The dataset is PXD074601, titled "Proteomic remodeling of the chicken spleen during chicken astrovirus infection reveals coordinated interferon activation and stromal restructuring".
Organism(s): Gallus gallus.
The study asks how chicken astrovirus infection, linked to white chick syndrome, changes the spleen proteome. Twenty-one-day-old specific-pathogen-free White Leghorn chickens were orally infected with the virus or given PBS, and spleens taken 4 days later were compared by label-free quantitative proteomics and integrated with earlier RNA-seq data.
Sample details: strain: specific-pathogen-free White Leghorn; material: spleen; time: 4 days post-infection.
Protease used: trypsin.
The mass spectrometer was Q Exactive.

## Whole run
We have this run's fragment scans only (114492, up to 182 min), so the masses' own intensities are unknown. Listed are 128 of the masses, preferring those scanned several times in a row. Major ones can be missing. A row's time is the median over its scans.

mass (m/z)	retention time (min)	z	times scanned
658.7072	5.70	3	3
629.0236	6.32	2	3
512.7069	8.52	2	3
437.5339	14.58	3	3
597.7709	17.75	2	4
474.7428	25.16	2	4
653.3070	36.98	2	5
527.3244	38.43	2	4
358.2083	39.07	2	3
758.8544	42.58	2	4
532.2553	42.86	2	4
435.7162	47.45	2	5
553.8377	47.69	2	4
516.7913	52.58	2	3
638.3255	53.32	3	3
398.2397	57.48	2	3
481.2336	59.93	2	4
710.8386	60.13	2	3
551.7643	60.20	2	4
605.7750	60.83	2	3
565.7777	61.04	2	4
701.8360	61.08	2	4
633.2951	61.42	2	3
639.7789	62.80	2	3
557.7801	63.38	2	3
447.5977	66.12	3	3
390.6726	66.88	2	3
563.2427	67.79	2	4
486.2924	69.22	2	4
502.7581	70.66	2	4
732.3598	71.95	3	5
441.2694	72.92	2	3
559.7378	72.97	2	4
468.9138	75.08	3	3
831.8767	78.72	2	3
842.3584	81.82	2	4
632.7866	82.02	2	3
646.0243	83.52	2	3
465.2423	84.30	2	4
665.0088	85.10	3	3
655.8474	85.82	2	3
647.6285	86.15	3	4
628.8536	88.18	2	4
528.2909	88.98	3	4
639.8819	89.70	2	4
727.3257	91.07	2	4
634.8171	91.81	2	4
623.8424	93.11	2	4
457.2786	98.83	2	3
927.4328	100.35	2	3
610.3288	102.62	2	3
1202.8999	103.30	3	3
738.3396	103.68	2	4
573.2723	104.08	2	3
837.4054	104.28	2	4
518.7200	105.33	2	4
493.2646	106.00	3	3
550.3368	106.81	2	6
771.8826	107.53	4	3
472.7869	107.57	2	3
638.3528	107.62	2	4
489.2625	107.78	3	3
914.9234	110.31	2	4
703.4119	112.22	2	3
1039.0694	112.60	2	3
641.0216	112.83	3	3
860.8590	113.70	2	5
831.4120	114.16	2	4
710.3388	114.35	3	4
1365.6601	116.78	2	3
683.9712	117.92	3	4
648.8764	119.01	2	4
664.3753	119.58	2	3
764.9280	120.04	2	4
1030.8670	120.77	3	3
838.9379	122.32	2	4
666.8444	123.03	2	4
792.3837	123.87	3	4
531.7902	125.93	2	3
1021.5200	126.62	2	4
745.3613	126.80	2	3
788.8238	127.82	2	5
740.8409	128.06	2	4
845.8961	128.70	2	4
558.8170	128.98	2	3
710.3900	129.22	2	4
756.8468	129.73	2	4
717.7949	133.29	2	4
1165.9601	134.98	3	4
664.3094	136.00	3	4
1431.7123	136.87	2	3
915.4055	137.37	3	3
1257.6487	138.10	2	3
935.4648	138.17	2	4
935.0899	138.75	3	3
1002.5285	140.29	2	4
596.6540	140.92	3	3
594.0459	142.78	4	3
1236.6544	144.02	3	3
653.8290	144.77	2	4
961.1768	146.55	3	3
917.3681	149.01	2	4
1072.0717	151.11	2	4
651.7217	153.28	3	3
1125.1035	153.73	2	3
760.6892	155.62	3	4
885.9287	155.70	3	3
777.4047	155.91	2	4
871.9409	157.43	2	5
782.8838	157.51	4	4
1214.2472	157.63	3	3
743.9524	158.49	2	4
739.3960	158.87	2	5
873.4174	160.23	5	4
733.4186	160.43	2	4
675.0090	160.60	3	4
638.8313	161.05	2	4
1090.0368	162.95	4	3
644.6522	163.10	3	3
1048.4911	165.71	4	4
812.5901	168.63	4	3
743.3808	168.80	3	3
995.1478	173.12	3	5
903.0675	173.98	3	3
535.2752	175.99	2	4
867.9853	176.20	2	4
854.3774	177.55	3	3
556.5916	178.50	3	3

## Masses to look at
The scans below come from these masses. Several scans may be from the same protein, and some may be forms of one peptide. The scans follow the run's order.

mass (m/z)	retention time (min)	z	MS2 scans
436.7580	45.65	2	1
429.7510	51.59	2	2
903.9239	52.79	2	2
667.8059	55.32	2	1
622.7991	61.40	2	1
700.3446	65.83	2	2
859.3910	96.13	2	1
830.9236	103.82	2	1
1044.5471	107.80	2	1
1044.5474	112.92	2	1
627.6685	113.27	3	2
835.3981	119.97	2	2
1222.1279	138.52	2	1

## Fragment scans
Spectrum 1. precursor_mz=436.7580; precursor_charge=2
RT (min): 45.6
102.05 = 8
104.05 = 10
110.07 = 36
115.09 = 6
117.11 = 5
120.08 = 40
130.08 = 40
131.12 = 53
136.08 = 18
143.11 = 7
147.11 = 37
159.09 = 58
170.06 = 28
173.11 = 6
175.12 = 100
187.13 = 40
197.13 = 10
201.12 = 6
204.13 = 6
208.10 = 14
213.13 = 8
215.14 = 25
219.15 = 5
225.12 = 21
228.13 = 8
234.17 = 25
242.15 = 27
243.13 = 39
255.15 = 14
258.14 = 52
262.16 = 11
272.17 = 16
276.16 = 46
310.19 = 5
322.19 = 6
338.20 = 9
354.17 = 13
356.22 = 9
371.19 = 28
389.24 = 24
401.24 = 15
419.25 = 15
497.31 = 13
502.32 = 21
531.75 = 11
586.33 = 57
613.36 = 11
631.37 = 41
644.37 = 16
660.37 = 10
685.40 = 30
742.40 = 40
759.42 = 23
First choice: LQEILEK
Assignment confidence: likely, 75%
Could also be: LQELIEK [unlikely, 20%]
Leucine and isoleucine cannot be told apart here.
Source protein: Vigilin (HDLBP, P81021) (or a close relative)
Peak assignments (top candidate):
immonium E: 102.05
y1: 147.11
b2-NH3: 225.12
b2: 242.15
y2: 276.16
b3-NH3: 354.17
internal EIL: 356.22
b3: 371.19
y3: 389.24
y4: 502.32
y5-H2O: 613.36
y5: 631.37
y6-NH3: 742.40
y6: 759.42

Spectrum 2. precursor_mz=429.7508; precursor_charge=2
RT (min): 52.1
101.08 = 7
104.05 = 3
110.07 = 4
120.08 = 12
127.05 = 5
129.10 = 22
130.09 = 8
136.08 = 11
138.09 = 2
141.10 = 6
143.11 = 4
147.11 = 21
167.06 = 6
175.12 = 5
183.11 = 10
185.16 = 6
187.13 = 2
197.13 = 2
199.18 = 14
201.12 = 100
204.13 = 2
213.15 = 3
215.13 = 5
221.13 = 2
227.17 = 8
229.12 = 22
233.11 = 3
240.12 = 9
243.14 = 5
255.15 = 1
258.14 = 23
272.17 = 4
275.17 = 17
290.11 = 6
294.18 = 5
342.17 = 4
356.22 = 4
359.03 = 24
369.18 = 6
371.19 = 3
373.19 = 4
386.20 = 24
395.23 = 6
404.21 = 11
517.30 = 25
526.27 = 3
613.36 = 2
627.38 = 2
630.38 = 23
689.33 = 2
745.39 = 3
First choice: DLIIEQK
Assignment confidence: likely, 75%
Source protein: Vigilin (HDLBP, P81021), if the peptide is right
Peak assignments:
y1-NH3: 130.09
a2: 201.12
internal LI: 227.17
b2: 229.12
internal IE: 243.14
y2: 275.17
internal IIE: 356.22
internal IEQ: 371.19
y3-H2O: 386.20
y3: 404.21
y4: 517.30
y5-NH3: 613.36
y5: 630.38

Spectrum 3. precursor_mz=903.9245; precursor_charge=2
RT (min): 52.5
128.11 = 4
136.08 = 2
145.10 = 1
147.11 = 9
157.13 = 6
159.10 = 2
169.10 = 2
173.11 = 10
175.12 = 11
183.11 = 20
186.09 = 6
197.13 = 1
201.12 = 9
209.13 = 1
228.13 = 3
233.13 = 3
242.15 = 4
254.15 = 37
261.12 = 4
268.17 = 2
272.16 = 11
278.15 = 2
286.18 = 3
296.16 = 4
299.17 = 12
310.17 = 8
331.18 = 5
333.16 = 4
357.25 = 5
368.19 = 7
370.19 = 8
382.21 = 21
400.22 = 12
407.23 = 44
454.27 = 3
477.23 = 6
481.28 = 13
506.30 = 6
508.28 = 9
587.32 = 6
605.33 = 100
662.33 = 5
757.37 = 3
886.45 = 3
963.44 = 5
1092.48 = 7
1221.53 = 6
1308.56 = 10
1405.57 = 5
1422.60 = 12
First choice: VTALNSEEENDPPTYK
Assignment confidence: confident, 99%
Source protein: Vigilin (HDLBP, P81021)
Peak assignments:
immonium Y: 136.08
y1: 147.11
b2-H2O: 183.11
b2: 201.12
internal LN: 228.13
b3-H2O: 254.15
internal TAL-H2O: 268.17
b3: 272.16
internal PPT-H2O: 278.15
internal TAL: 286.18
internal PPT: 296.16
internal ALN: 299.17
internal TALN: 400.22
b5-H2O: 481.28
y4: 508.28
y5-H2O: 587.32
y5: 605.33
y8: 963.44
y9: 1092.48
y10: 1221.53
y11: 1308.56
y12-NH3: 1405.57
y12: 1422.60

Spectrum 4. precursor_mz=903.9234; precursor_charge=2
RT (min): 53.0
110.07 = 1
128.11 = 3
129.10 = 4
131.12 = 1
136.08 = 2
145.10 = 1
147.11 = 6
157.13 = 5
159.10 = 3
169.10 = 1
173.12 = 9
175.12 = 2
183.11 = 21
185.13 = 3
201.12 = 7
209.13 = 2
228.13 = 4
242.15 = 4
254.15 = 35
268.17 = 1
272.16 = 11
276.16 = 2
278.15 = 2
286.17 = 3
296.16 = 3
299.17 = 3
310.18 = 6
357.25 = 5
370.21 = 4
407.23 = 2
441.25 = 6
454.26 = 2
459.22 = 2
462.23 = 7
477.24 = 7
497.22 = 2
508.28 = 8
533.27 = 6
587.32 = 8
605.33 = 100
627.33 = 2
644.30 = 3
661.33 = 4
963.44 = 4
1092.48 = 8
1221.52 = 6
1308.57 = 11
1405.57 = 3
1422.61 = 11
Same precursor as scan 3. The peaks in common include scan 3's y1, y4, y5, y8, y9, y10, y11 and y12.
First choice: VTALNSEEENDPPTYK
Assignment confidence: confident, 99%
Source protein: Vigilin (HDLBP, P81021)
Peak assignments:
y1-H2O: 129.10
immonium Y: 136.08
y1: 147.11
b2-H2O: 183.11
b2: 201.12
internal LN: 228.13
b3-H2O: 254.15
b3: 272.16
internal PPT-H2O: 278.15
internal PPT: 296.16
internal ALN: 299.17
y2: 310.18
y4: 508.28
y5-H2O: 587.32
y5: 605.33
y8: 963.44
y9: 1092.48
y10: 1221.52
y11: 1308.57
y12-NH3: 1405.57
y12: 1422.61

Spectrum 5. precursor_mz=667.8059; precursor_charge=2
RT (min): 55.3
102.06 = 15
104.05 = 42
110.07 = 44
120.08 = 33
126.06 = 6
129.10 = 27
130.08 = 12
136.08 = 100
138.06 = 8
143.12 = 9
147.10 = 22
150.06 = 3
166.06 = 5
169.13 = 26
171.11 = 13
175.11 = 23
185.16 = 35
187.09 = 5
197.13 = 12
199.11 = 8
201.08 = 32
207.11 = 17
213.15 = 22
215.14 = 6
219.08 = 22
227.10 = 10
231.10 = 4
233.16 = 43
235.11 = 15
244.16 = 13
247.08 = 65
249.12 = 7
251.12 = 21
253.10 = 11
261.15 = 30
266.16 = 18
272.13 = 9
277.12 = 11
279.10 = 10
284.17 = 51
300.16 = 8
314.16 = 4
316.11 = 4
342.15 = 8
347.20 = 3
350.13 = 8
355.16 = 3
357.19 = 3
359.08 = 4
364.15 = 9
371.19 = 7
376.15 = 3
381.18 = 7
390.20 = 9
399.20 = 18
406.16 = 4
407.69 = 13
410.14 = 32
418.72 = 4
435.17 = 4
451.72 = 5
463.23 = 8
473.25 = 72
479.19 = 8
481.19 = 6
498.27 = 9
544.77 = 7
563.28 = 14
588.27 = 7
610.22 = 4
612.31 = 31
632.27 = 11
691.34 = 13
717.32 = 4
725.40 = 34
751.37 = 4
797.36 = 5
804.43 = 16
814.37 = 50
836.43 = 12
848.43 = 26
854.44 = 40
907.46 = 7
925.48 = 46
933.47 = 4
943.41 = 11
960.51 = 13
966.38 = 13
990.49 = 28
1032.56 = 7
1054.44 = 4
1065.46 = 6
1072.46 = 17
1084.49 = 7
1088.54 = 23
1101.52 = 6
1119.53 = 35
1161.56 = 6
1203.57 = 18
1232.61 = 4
First choice: MDYAEINVDHK
Assignment confidence: confident, 99%
Source protein: a variant or close relative of Vigilin (HDLBP, P81021)
Peak assignments:
immonium E: 102.06
immonium M: 104.05
immonium H: 110.07
immonium Y: 136.08
a2: 219.08
b2: 247.08
y2: 284.17
internal DYA: 350.13
y3: 399.20
b3: 410.14
y7-H2O 2+: 418.72
y4: 498.27
y9 2+: 544.77
b5: 610.22
y5: 612.31
y6: 725.40
y7-H2O: 836.43
y7: 854.44
y8-H2O: 907.46
y8: 925.48
y9: 1088.54
y10: 1203.57
Probable co-eluting peptide: LFEEPEDPSNR, 2+, precursor 666.81. Ions: y4 473.25, y5 588.27, y6 717.32, y7 814.37, y8 943.41, y9 1072.46

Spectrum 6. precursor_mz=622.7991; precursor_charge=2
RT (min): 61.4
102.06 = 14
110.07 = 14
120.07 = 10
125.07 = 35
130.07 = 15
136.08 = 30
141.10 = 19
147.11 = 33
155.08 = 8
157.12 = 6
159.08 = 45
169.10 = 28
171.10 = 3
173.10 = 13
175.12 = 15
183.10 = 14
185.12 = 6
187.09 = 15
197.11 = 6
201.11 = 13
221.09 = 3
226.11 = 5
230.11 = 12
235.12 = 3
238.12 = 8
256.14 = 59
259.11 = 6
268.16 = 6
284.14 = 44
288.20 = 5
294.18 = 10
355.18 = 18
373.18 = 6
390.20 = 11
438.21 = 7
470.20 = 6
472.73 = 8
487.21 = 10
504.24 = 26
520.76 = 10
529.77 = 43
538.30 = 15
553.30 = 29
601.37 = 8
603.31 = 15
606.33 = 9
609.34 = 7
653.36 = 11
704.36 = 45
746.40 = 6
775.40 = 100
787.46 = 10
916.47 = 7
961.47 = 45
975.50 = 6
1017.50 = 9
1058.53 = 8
First choice: DAPWATVNNEK
Assignment confidence: confident, 99%
Source protein: a variant or close relative of Vigilin (HDLBP, P81021)
Peak assignments:
immonium E: 102.06
internal APW: 355.18
y3: 390.20
b4: 470.20
y8-NH3 2+: 472.73
y4-NH3: 487.21
y4: 504.24
y9-H2O 2+: 520.76
y9 2+: 529.77
y5: 603.31
y6: 704.36
y7: 775.40
y8: 961.47
y9: 1058.53

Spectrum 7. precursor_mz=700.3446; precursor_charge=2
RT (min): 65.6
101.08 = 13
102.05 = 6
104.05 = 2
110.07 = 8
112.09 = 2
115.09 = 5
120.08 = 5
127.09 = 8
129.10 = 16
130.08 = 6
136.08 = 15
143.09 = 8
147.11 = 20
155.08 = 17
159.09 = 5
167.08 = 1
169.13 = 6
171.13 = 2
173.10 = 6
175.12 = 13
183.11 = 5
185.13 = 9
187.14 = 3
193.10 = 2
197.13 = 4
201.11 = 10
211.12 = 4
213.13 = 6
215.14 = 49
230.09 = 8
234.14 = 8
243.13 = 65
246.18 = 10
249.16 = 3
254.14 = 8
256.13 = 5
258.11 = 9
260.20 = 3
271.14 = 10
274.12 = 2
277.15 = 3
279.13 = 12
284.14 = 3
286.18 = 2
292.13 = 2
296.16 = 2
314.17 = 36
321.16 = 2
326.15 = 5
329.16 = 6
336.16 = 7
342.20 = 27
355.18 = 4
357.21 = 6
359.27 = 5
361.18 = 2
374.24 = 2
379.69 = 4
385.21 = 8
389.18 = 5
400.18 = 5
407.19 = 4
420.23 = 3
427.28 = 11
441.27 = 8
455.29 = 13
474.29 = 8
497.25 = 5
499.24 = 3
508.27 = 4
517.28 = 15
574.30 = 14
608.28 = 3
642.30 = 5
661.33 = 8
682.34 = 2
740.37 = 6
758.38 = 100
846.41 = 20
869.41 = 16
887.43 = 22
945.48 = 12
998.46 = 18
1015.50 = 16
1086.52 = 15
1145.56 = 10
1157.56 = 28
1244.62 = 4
First choice: LEAAQEPSGPWSK
Assignment confidence: confident, 99%
Source protein: Vigilin (HDLBP, P81021)
Peak assignments:
internal GP-CO: 127.09
internal GP: 155.08
immonium W: 159.09
a2: 215.14
y2: 234.14
b2: 243.13
internal QE: 258.11
internal AAQ: 271.14
internal WS: 274.12
internal PW: 284.14
a3: 286.18
b3-H2O: 296.16
b3: 314.17
a4: 357.21
y7 2+: 379.69
b4: 385.21
internal EAAQ: 400.18
y3: 420.23
y9-H2O 2+: 499.24
y4: 517.28
y5: 574.30
b6: 642.30
y6: 661.33
y7-H2O: 740.37
y7: 758.38
y8-H2O: 869.41
y8: 887.43
y9-NH3: 998.46
y9: 1015.50
y10: 1086.52
y11: 1157.56

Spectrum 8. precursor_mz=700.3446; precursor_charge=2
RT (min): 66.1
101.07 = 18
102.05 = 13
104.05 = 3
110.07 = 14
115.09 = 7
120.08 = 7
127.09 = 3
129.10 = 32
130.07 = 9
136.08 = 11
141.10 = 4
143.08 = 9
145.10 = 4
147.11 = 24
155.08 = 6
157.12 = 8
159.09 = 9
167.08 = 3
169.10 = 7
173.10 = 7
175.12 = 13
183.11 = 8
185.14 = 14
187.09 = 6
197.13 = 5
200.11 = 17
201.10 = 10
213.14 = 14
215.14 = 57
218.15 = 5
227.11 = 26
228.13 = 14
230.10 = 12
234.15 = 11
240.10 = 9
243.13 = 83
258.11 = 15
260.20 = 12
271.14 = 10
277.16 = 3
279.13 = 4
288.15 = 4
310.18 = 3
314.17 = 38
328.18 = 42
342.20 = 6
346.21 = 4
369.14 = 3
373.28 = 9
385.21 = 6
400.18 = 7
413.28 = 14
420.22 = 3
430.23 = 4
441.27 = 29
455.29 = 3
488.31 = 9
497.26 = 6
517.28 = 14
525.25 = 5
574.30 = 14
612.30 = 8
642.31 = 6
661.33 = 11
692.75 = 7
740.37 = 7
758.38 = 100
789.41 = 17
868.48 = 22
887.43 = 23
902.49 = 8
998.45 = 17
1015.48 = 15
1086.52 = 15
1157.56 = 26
Same precursor as scan 7. Shared peaks include scan 7's y4, y5, y6, y7, y8, y9, y10 and y11.
First choice: LEAAQEPSGPWSK
Assignment confidence: confident, 99%
Source protein: Vigilin (HDLBP, P81021)
Peak assignments:
internal AA-CO: 115.09
internal GP-CO: 127.09
internal AA: 143.08
internal GP: 155.08
immonium W: 159.09
a2: 215.14
y2: 234.15
internal QE-H2O: 240.10
b2: 243.13
internal QE: 258.11
internal AAQ: 271.14
b3: 314.17
b4: 385.21
internal EAAQ: 400.18
y3: 420.22
y4: 517.28
internal PSGPW: 525.25
y5: 574.30
b6: 642.31
y6: 661.33
y7-H2O: 740.37
y7: 758.38
y8: 887.43
y9-NH3: 998.45
y9: 1015.48
y10: 1086.52
y11: 1157.56

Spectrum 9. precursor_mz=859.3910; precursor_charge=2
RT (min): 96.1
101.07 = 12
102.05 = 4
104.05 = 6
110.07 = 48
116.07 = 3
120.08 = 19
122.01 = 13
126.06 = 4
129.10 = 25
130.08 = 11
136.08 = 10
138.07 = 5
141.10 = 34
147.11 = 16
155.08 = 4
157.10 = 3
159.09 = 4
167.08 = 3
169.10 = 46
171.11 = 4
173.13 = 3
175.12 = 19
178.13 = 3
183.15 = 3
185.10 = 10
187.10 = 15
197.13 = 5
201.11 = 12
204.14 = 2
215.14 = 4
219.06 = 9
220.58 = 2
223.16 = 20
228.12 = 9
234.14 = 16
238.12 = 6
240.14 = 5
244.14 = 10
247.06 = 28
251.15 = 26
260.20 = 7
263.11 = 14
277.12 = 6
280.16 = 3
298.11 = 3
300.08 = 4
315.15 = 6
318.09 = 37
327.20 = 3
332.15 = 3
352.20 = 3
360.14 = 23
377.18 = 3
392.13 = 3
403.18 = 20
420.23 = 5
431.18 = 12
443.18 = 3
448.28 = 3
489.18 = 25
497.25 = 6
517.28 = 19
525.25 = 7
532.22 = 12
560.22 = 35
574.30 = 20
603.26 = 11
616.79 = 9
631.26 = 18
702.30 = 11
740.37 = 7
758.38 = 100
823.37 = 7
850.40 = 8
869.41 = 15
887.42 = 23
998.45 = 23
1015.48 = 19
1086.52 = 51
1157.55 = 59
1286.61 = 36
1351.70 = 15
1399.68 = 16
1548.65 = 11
First choice: APC[+45.9877]LEAAQEPSGPWSK with an M+1 precursor
Assignment confidence: confident, 99%
Source protein: Vigilin (HDLBP, P81021)
Peak assignments:
immonium Q: 101.07
y1-H2O: 129.10
a2: 141.10
y1: 147.11
internal GP: 155.08
immonium W: 159.09
internal PC[+45.9877]-CO: 219.06
y2: 234.14
internal PC[+45.9877]: 247.06
b3-H2O: 300.08
b3: 318.09
internal PC[+45.9877]L: 360.14
internal C[+45.9877]LE: 392.13
a4: 403.18
y3: 420.23
b4: 431.18
internal PC[+45.9877]LE: 489.18
y4: 517.28
internal PSGPW: 525.25
a5: 532.22
b5: 560.22
y5: 574.30
a6: 603.26
b6: 631.26
b7: 702.30
y7-H2O: 740.37
y7: 758.38
y15 2+: 823.37
y8-H2O: 869.41
y8: 887.42
y9-NH3: 998.45
y9: 1015.48
y10: 1086.52
y11: 1157.55
y12: 1286.61
y13: 1399.68
y14: 1548.65

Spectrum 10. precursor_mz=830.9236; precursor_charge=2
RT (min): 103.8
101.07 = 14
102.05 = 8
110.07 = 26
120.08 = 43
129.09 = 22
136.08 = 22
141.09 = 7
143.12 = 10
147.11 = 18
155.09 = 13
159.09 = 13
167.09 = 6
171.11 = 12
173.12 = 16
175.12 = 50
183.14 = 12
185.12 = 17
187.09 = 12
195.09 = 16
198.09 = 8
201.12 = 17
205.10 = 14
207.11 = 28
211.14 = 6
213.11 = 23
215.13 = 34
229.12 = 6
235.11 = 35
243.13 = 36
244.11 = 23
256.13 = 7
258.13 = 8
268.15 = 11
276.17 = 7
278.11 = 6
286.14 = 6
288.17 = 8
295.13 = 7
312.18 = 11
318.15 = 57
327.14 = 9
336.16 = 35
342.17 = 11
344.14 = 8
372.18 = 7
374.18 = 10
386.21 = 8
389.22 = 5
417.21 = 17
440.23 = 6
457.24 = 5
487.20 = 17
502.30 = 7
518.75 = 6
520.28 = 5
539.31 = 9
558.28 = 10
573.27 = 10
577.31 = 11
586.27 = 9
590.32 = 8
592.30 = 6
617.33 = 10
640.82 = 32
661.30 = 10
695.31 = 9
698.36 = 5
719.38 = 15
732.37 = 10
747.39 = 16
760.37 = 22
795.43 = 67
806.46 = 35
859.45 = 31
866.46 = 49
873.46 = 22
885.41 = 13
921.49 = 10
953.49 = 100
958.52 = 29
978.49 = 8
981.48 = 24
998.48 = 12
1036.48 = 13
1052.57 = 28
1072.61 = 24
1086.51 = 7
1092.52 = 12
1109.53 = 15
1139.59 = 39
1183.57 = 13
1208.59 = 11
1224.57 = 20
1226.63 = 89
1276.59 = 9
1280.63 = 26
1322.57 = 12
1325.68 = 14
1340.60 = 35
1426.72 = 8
First choice: SFTVSSVSAPSWLHR
Assignment confidence: confident, 99%
Source protein: Vigilin (HDLBP, P81021)
Peak assignments:
immonium H: 110.07
immonium F: 120.08
immonium W: 159.09
y1: 175.12
a2: 207.11
b2: 235.11
internal SAP: 256.13
y2: 312.18
b3-H2O: 318.15
b3: 336.16
b4-H2O: 417.21
y5: 698.36
y6: 795.43
y7: 866.46
y8: 953.49
y9: 1052.57
y10: 1139.59
y11: 1226.63
y12: 1325.68
y13: 1426.72

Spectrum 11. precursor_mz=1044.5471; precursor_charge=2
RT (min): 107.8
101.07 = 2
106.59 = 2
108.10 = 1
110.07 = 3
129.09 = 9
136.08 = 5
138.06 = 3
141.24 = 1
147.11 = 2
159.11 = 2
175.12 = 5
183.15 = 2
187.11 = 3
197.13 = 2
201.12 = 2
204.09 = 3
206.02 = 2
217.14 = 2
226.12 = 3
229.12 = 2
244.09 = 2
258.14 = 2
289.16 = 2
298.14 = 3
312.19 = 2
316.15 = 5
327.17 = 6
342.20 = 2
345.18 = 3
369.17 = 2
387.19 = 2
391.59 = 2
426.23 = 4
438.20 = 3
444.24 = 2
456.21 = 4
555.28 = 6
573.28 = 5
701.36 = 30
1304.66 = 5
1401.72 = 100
First choice: TGVSVEIPPTDSSSETVILR with an M+1 precursor
Assignment confidence: probable, 90%
Source protein: Vigilin (HDLBP, P81021)
Peak assignments:
internal VS-CO: 159.11
y1: 175.12
internal VS: 187.11
internal TV: 201.12
internal VE: 229.12
b3: 258.14
internal SVE-H2O: 298.14
internal SVE: 316.15
b4-H2O: 327.17
internal VEI: 342.20
b4: 345.18
b5-H2O: 426.23
b5: 444.24
b6-H2O: 555.28
b6: 573.28
y13 2+: 701.36
y12: 1304.66
y13: 1401.72

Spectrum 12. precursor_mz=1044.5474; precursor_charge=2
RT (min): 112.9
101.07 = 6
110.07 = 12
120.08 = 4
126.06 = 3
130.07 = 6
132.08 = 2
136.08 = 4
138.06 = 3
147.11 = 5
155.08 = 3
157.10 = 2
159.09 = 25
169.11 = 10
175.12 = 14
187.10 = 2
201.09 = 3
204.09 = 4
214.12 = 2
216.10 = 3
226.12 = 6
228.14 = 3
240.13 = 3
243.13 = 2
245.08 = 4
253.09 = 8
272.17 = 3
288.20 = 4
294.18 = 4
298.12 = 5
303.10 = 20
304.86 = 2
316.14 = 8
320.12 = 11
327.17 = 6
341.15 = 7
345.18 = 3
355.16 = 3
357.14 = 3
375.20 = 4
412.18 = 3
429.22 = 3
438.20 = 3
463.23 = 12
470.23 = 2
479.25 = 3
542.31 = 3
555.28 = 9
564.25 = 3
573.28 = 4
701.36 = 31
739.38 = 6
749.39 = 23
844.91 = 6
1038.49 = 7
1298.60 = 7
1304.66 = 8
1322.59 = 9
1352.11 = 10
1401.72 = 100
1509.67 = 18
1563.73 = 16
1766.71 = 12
First choice: TGVSVEIPPTDSSSETVILR with an M+1 precursor
Assignment confidence: probable, 90%
Source protein: Vigilin (HDLBP, P81021)
Peak assignments:
y1: 175.12
b3-H2O: 240.13
y2: 288.20
b4-H2O: 327.17
b4: 345.18
b6-H2O: 555.28
b6: 573.28
y13 2+: 701.36
y14-NH3 2+: 749.39
y12: 1304.66
y13: 1401.72

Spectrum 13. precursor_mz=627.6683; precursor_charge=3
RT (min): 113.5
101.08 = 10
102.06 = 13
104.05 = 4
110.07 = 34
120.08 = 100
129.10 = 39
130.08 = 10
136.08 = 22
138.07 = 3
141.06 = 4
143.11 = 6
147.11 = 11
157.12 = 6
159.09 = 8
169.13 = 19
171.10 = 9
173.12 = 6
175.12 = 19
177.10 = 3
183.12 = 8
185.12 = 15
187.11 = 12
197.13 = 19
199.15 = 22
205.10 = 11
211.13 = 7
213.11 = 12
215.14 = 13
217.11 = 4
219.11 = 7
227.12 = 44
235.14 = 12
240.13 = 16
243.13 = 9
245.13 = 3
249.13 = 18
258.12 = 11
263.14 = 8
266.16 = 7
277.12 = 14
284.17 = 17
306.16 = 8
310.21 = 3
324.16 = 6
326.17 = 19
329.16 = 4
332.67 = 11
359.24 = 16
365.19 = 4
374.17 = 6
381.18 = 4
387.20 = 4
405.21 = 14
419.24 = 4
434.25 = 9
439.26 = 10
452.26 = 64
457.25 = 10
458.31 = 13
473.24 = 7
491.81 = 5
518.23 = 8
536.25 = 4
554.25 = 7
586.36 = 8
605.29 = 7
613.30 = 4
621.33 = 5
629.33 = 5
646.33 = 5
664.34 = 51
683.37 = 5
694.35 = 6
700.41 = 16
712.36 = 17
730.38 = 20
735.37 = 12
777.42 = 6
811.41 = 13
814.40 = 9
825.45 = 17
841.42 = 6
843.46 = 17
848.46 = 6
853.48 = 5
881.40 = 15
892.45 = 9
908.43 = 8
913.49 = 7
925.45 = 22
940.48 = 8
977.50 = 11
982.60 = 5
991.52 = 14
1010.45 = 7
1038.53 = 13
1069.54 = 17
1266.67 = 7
First choice: EKFPEVIINFPDPAHK
Assignment confidence: confident, 99%
Source protein: Vigilin (HDLBP, P81021)
Peak assignments:
a1: 102.06
immonium H: 110.07
immonium F: 120.08
y1: 147.11
b4-NH3 2+: 243.13
y2-H2O: 266.16
y2: 284.17
internal PAH: 306.16
y6-NH3 2+: 324.16
internal PEV: 326.17
y6 2+: 332.67
internal FPE: 374.17
internal PDPA: 381.18
b3-H2O: 387.20
b3: 405.21
y4-H2O: 434.25
internal PEVI: 439.26
y4: 452.26
internal FPEV: 473.24
b5-H2O: 613.30
y6-H2O: 646.33
y6: 664.34
b6-H2O: 712.36
b6: 730.38
y7: 811.41
b7-H2O: 825.45
b7: 843.46
y8-NH3: 908.43
y8: 925.45
y9: 1038.53

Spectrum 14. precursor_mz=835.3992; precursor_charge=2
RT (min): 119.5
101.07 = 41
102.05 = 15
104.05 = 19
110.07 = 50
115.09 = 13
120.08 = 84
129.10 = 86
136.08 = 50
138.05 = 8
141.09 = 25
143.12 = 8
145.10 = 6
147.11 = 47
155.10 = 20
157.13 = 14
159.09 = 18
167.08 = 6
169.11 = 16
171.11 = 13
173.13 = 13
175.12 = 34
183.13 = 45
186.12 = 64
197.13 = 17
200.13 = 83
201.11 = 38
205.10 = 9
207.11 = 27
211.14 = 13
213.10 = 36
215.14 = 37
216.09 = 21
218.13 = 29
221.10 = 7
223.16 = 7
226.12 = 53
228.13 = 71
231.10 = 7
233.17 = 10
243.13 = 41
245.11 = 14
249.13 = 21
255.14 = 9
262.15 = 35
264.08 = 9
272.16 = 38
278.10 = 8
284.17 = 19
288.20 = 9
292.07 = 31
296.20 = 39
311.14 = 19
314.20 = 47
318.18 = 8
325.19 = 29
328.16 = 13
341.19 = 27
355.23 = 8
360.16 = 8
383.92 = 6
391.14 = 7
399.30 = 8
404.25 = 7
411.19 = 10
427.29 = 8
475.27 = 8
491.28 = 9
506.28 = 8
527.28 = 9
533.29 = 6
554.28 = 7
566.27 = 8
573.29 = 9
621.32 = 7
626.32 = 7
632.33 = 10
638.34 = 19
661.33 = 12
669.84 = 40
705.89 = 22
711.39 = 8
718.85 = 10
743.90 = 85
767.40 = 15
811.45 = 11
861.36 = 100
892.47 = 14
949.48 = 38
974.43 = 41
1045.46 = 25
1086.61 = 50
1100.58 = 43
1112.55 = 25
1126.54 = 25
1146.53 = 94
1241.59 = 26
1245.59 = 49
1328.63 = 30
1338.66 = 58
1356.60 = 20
First choice: EIADEYGGVMVSFPR
Assignment confidence: confident, 99%
Source protein: a variant or close relative of Vigilin (HDLBP, P81021)
Peak assignments:
immonium M: 104.05
immonium F: 120.08
immonium Y: 136.08
y1: 175.12
a2: 215.14
b2: 243.13
y2-NH3: 255.14
b4-H2O: 411.19
y4: 506.28
y8: 892.47
y9: 949.48
y10: 1112.55
b11-H2O: 1146.53
y11: 1241.59
y12: 1356.60

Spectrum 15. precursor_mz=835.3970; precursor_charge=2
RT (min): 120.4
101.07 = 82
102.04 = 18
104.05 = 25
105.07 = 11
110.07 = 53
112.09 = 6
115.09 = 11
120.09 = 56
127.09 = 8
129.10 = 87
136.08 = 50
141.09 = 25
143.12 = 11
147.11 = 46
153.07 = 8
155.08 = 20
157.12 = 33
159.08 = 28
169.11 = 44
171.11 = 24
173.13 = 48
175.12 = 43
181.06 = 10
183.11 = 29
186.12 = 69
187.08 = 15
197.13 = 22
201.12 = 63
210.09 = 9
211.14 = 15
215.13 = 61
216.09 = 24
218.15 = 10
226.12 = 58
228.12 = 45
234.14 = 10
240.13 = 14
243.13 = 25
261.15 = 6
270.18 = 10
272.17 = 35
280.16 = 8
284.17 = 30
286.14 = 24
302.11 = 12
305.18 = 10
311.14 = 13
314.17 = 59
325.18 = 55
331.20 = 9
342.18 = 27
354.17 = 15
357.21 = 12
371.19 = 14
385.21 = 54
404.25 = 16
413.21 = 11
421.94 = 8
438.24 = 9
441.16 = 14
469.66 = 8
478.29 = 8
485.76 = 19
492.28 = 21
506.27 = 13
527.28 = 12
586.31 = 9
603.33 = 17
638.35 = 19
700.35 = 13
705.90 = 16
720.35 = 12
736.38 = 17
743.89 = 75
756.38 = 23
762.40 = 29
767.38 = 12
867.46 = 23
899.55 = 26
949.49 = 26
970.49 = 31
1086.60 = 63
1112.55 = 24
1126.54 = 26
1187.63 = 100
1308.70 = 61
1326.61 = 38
The same precursor as scan 14. The peaks in common include that scan's b2, y1, y4, y9 and y10.
First choice: EIADEYGGVMVSFPR
Assignment confidence: probable, 90%
Source protein: a variant or close relative of Vigilin (HDLBP, P81021)
Peak assignments:
immonium M: 104.05
immonium R-NH3: 112.09
immonium Y: 136.08
y1: 175.12
b2: 243.13
y2: 272.17
b3: 314.17
y4: 506.27
y6: 736.38
y9: 949.49
y10: 1112.55

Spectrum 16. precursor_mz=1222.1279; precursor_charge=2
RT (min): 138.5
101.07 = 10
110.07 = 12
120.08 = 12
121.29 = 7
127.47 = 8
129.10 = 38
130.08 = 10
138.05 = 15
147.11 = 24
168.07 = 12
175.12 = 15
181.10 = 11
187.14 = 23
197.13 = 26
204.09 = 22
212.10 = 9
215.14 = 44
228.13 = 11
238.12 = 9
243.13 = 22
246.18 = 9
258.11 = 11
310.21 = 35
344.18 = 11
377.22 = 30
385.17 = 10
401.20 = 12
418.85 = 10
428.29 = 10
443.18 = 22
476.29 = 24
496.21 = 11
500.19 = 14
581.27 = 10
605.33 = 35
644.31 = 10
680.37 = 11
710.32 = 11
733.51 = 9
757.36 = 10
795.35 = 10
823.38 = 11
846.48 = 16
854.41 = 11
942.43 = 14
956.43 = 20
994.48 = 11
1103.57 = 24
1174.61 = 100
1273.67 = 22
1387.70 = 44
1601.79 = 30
First choice: ITLEGPTEDVNVAQEQIEVMVK with an M+1 precursor
Assignment confidence: confident, 99%
Source protein: a variant or close relative of Vigilin (HDLBP, P81021)
Peak assignments:
immonium Q: 101.07
y1-H2O: 129.10
y1: 147.11
a2: 187.14
b2-H2O: 197.13
b2: 215.14
internal LE: 243.13
y2: 246.18
internal QE: 258.11
b3-H2O: 310.21
internal TLE: 344.18
y3: 377.22
internal EGPT: 385.17
internal TLEG: 401.20
internal PTED: 443.18
y4: 476.29
y5: 605.33
y7: 846.48
y9: 1103.57
y10: 1174.61
y11: 1273.67
y12: 1387.70
y14: 1601.79

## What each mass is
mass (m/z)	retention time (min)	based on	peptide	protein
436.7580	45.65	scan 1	LQEILEK (I or L uncertain)	HDLBP (or a close relative)
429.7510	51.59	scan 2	DLIIEQK (uncertain)	HDLBP, if the peptide is right
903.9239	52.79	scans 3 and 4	VTALNSEEENDPPTYK	HDLBP
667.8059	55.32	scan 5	MDYAEINVDHK	a variant or close relative of HDLBP
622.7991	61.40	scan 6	DAPWATVNNEK	a variant or close relative of HDLBP
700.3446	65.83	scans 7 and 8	LEAAQEPSGPWSK	HDLBP
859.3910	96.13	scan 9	APC[+45.9877]LEAAQEPSGPWSK with an M+1 precursor	HDLBP
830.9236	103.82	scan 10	SFTVSSVSAPSWLHR	HDLBP
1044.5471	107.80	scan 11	TGVSVEIPPTDSSSETVILR with an M+1 precursor	HDLBP
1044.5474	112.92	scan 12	TGVSVEIPPTDSSSETVILR with an M+1 precursor	HDLBP
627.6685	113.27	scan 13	EKFPEVIINFPDPAHK	HDLBP
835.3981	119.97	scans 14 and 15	EIADEYGGVMVSFPR	a variant or close relative of HDLBP
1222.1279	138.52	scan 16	ITLEGPTEDVNVAQEQIEVMVK with an M+1 precursor	a variant or close relative of HDLBP

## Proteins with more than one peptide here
- Scans 1, 3, 4, 5, 6, 7, 8, 9, 10, 11, 12, 13, 14, 15 and 16: 11 peptides of Vigilin (HDLBP, P81021) or of its close relatives. Scan 2 may belong here too.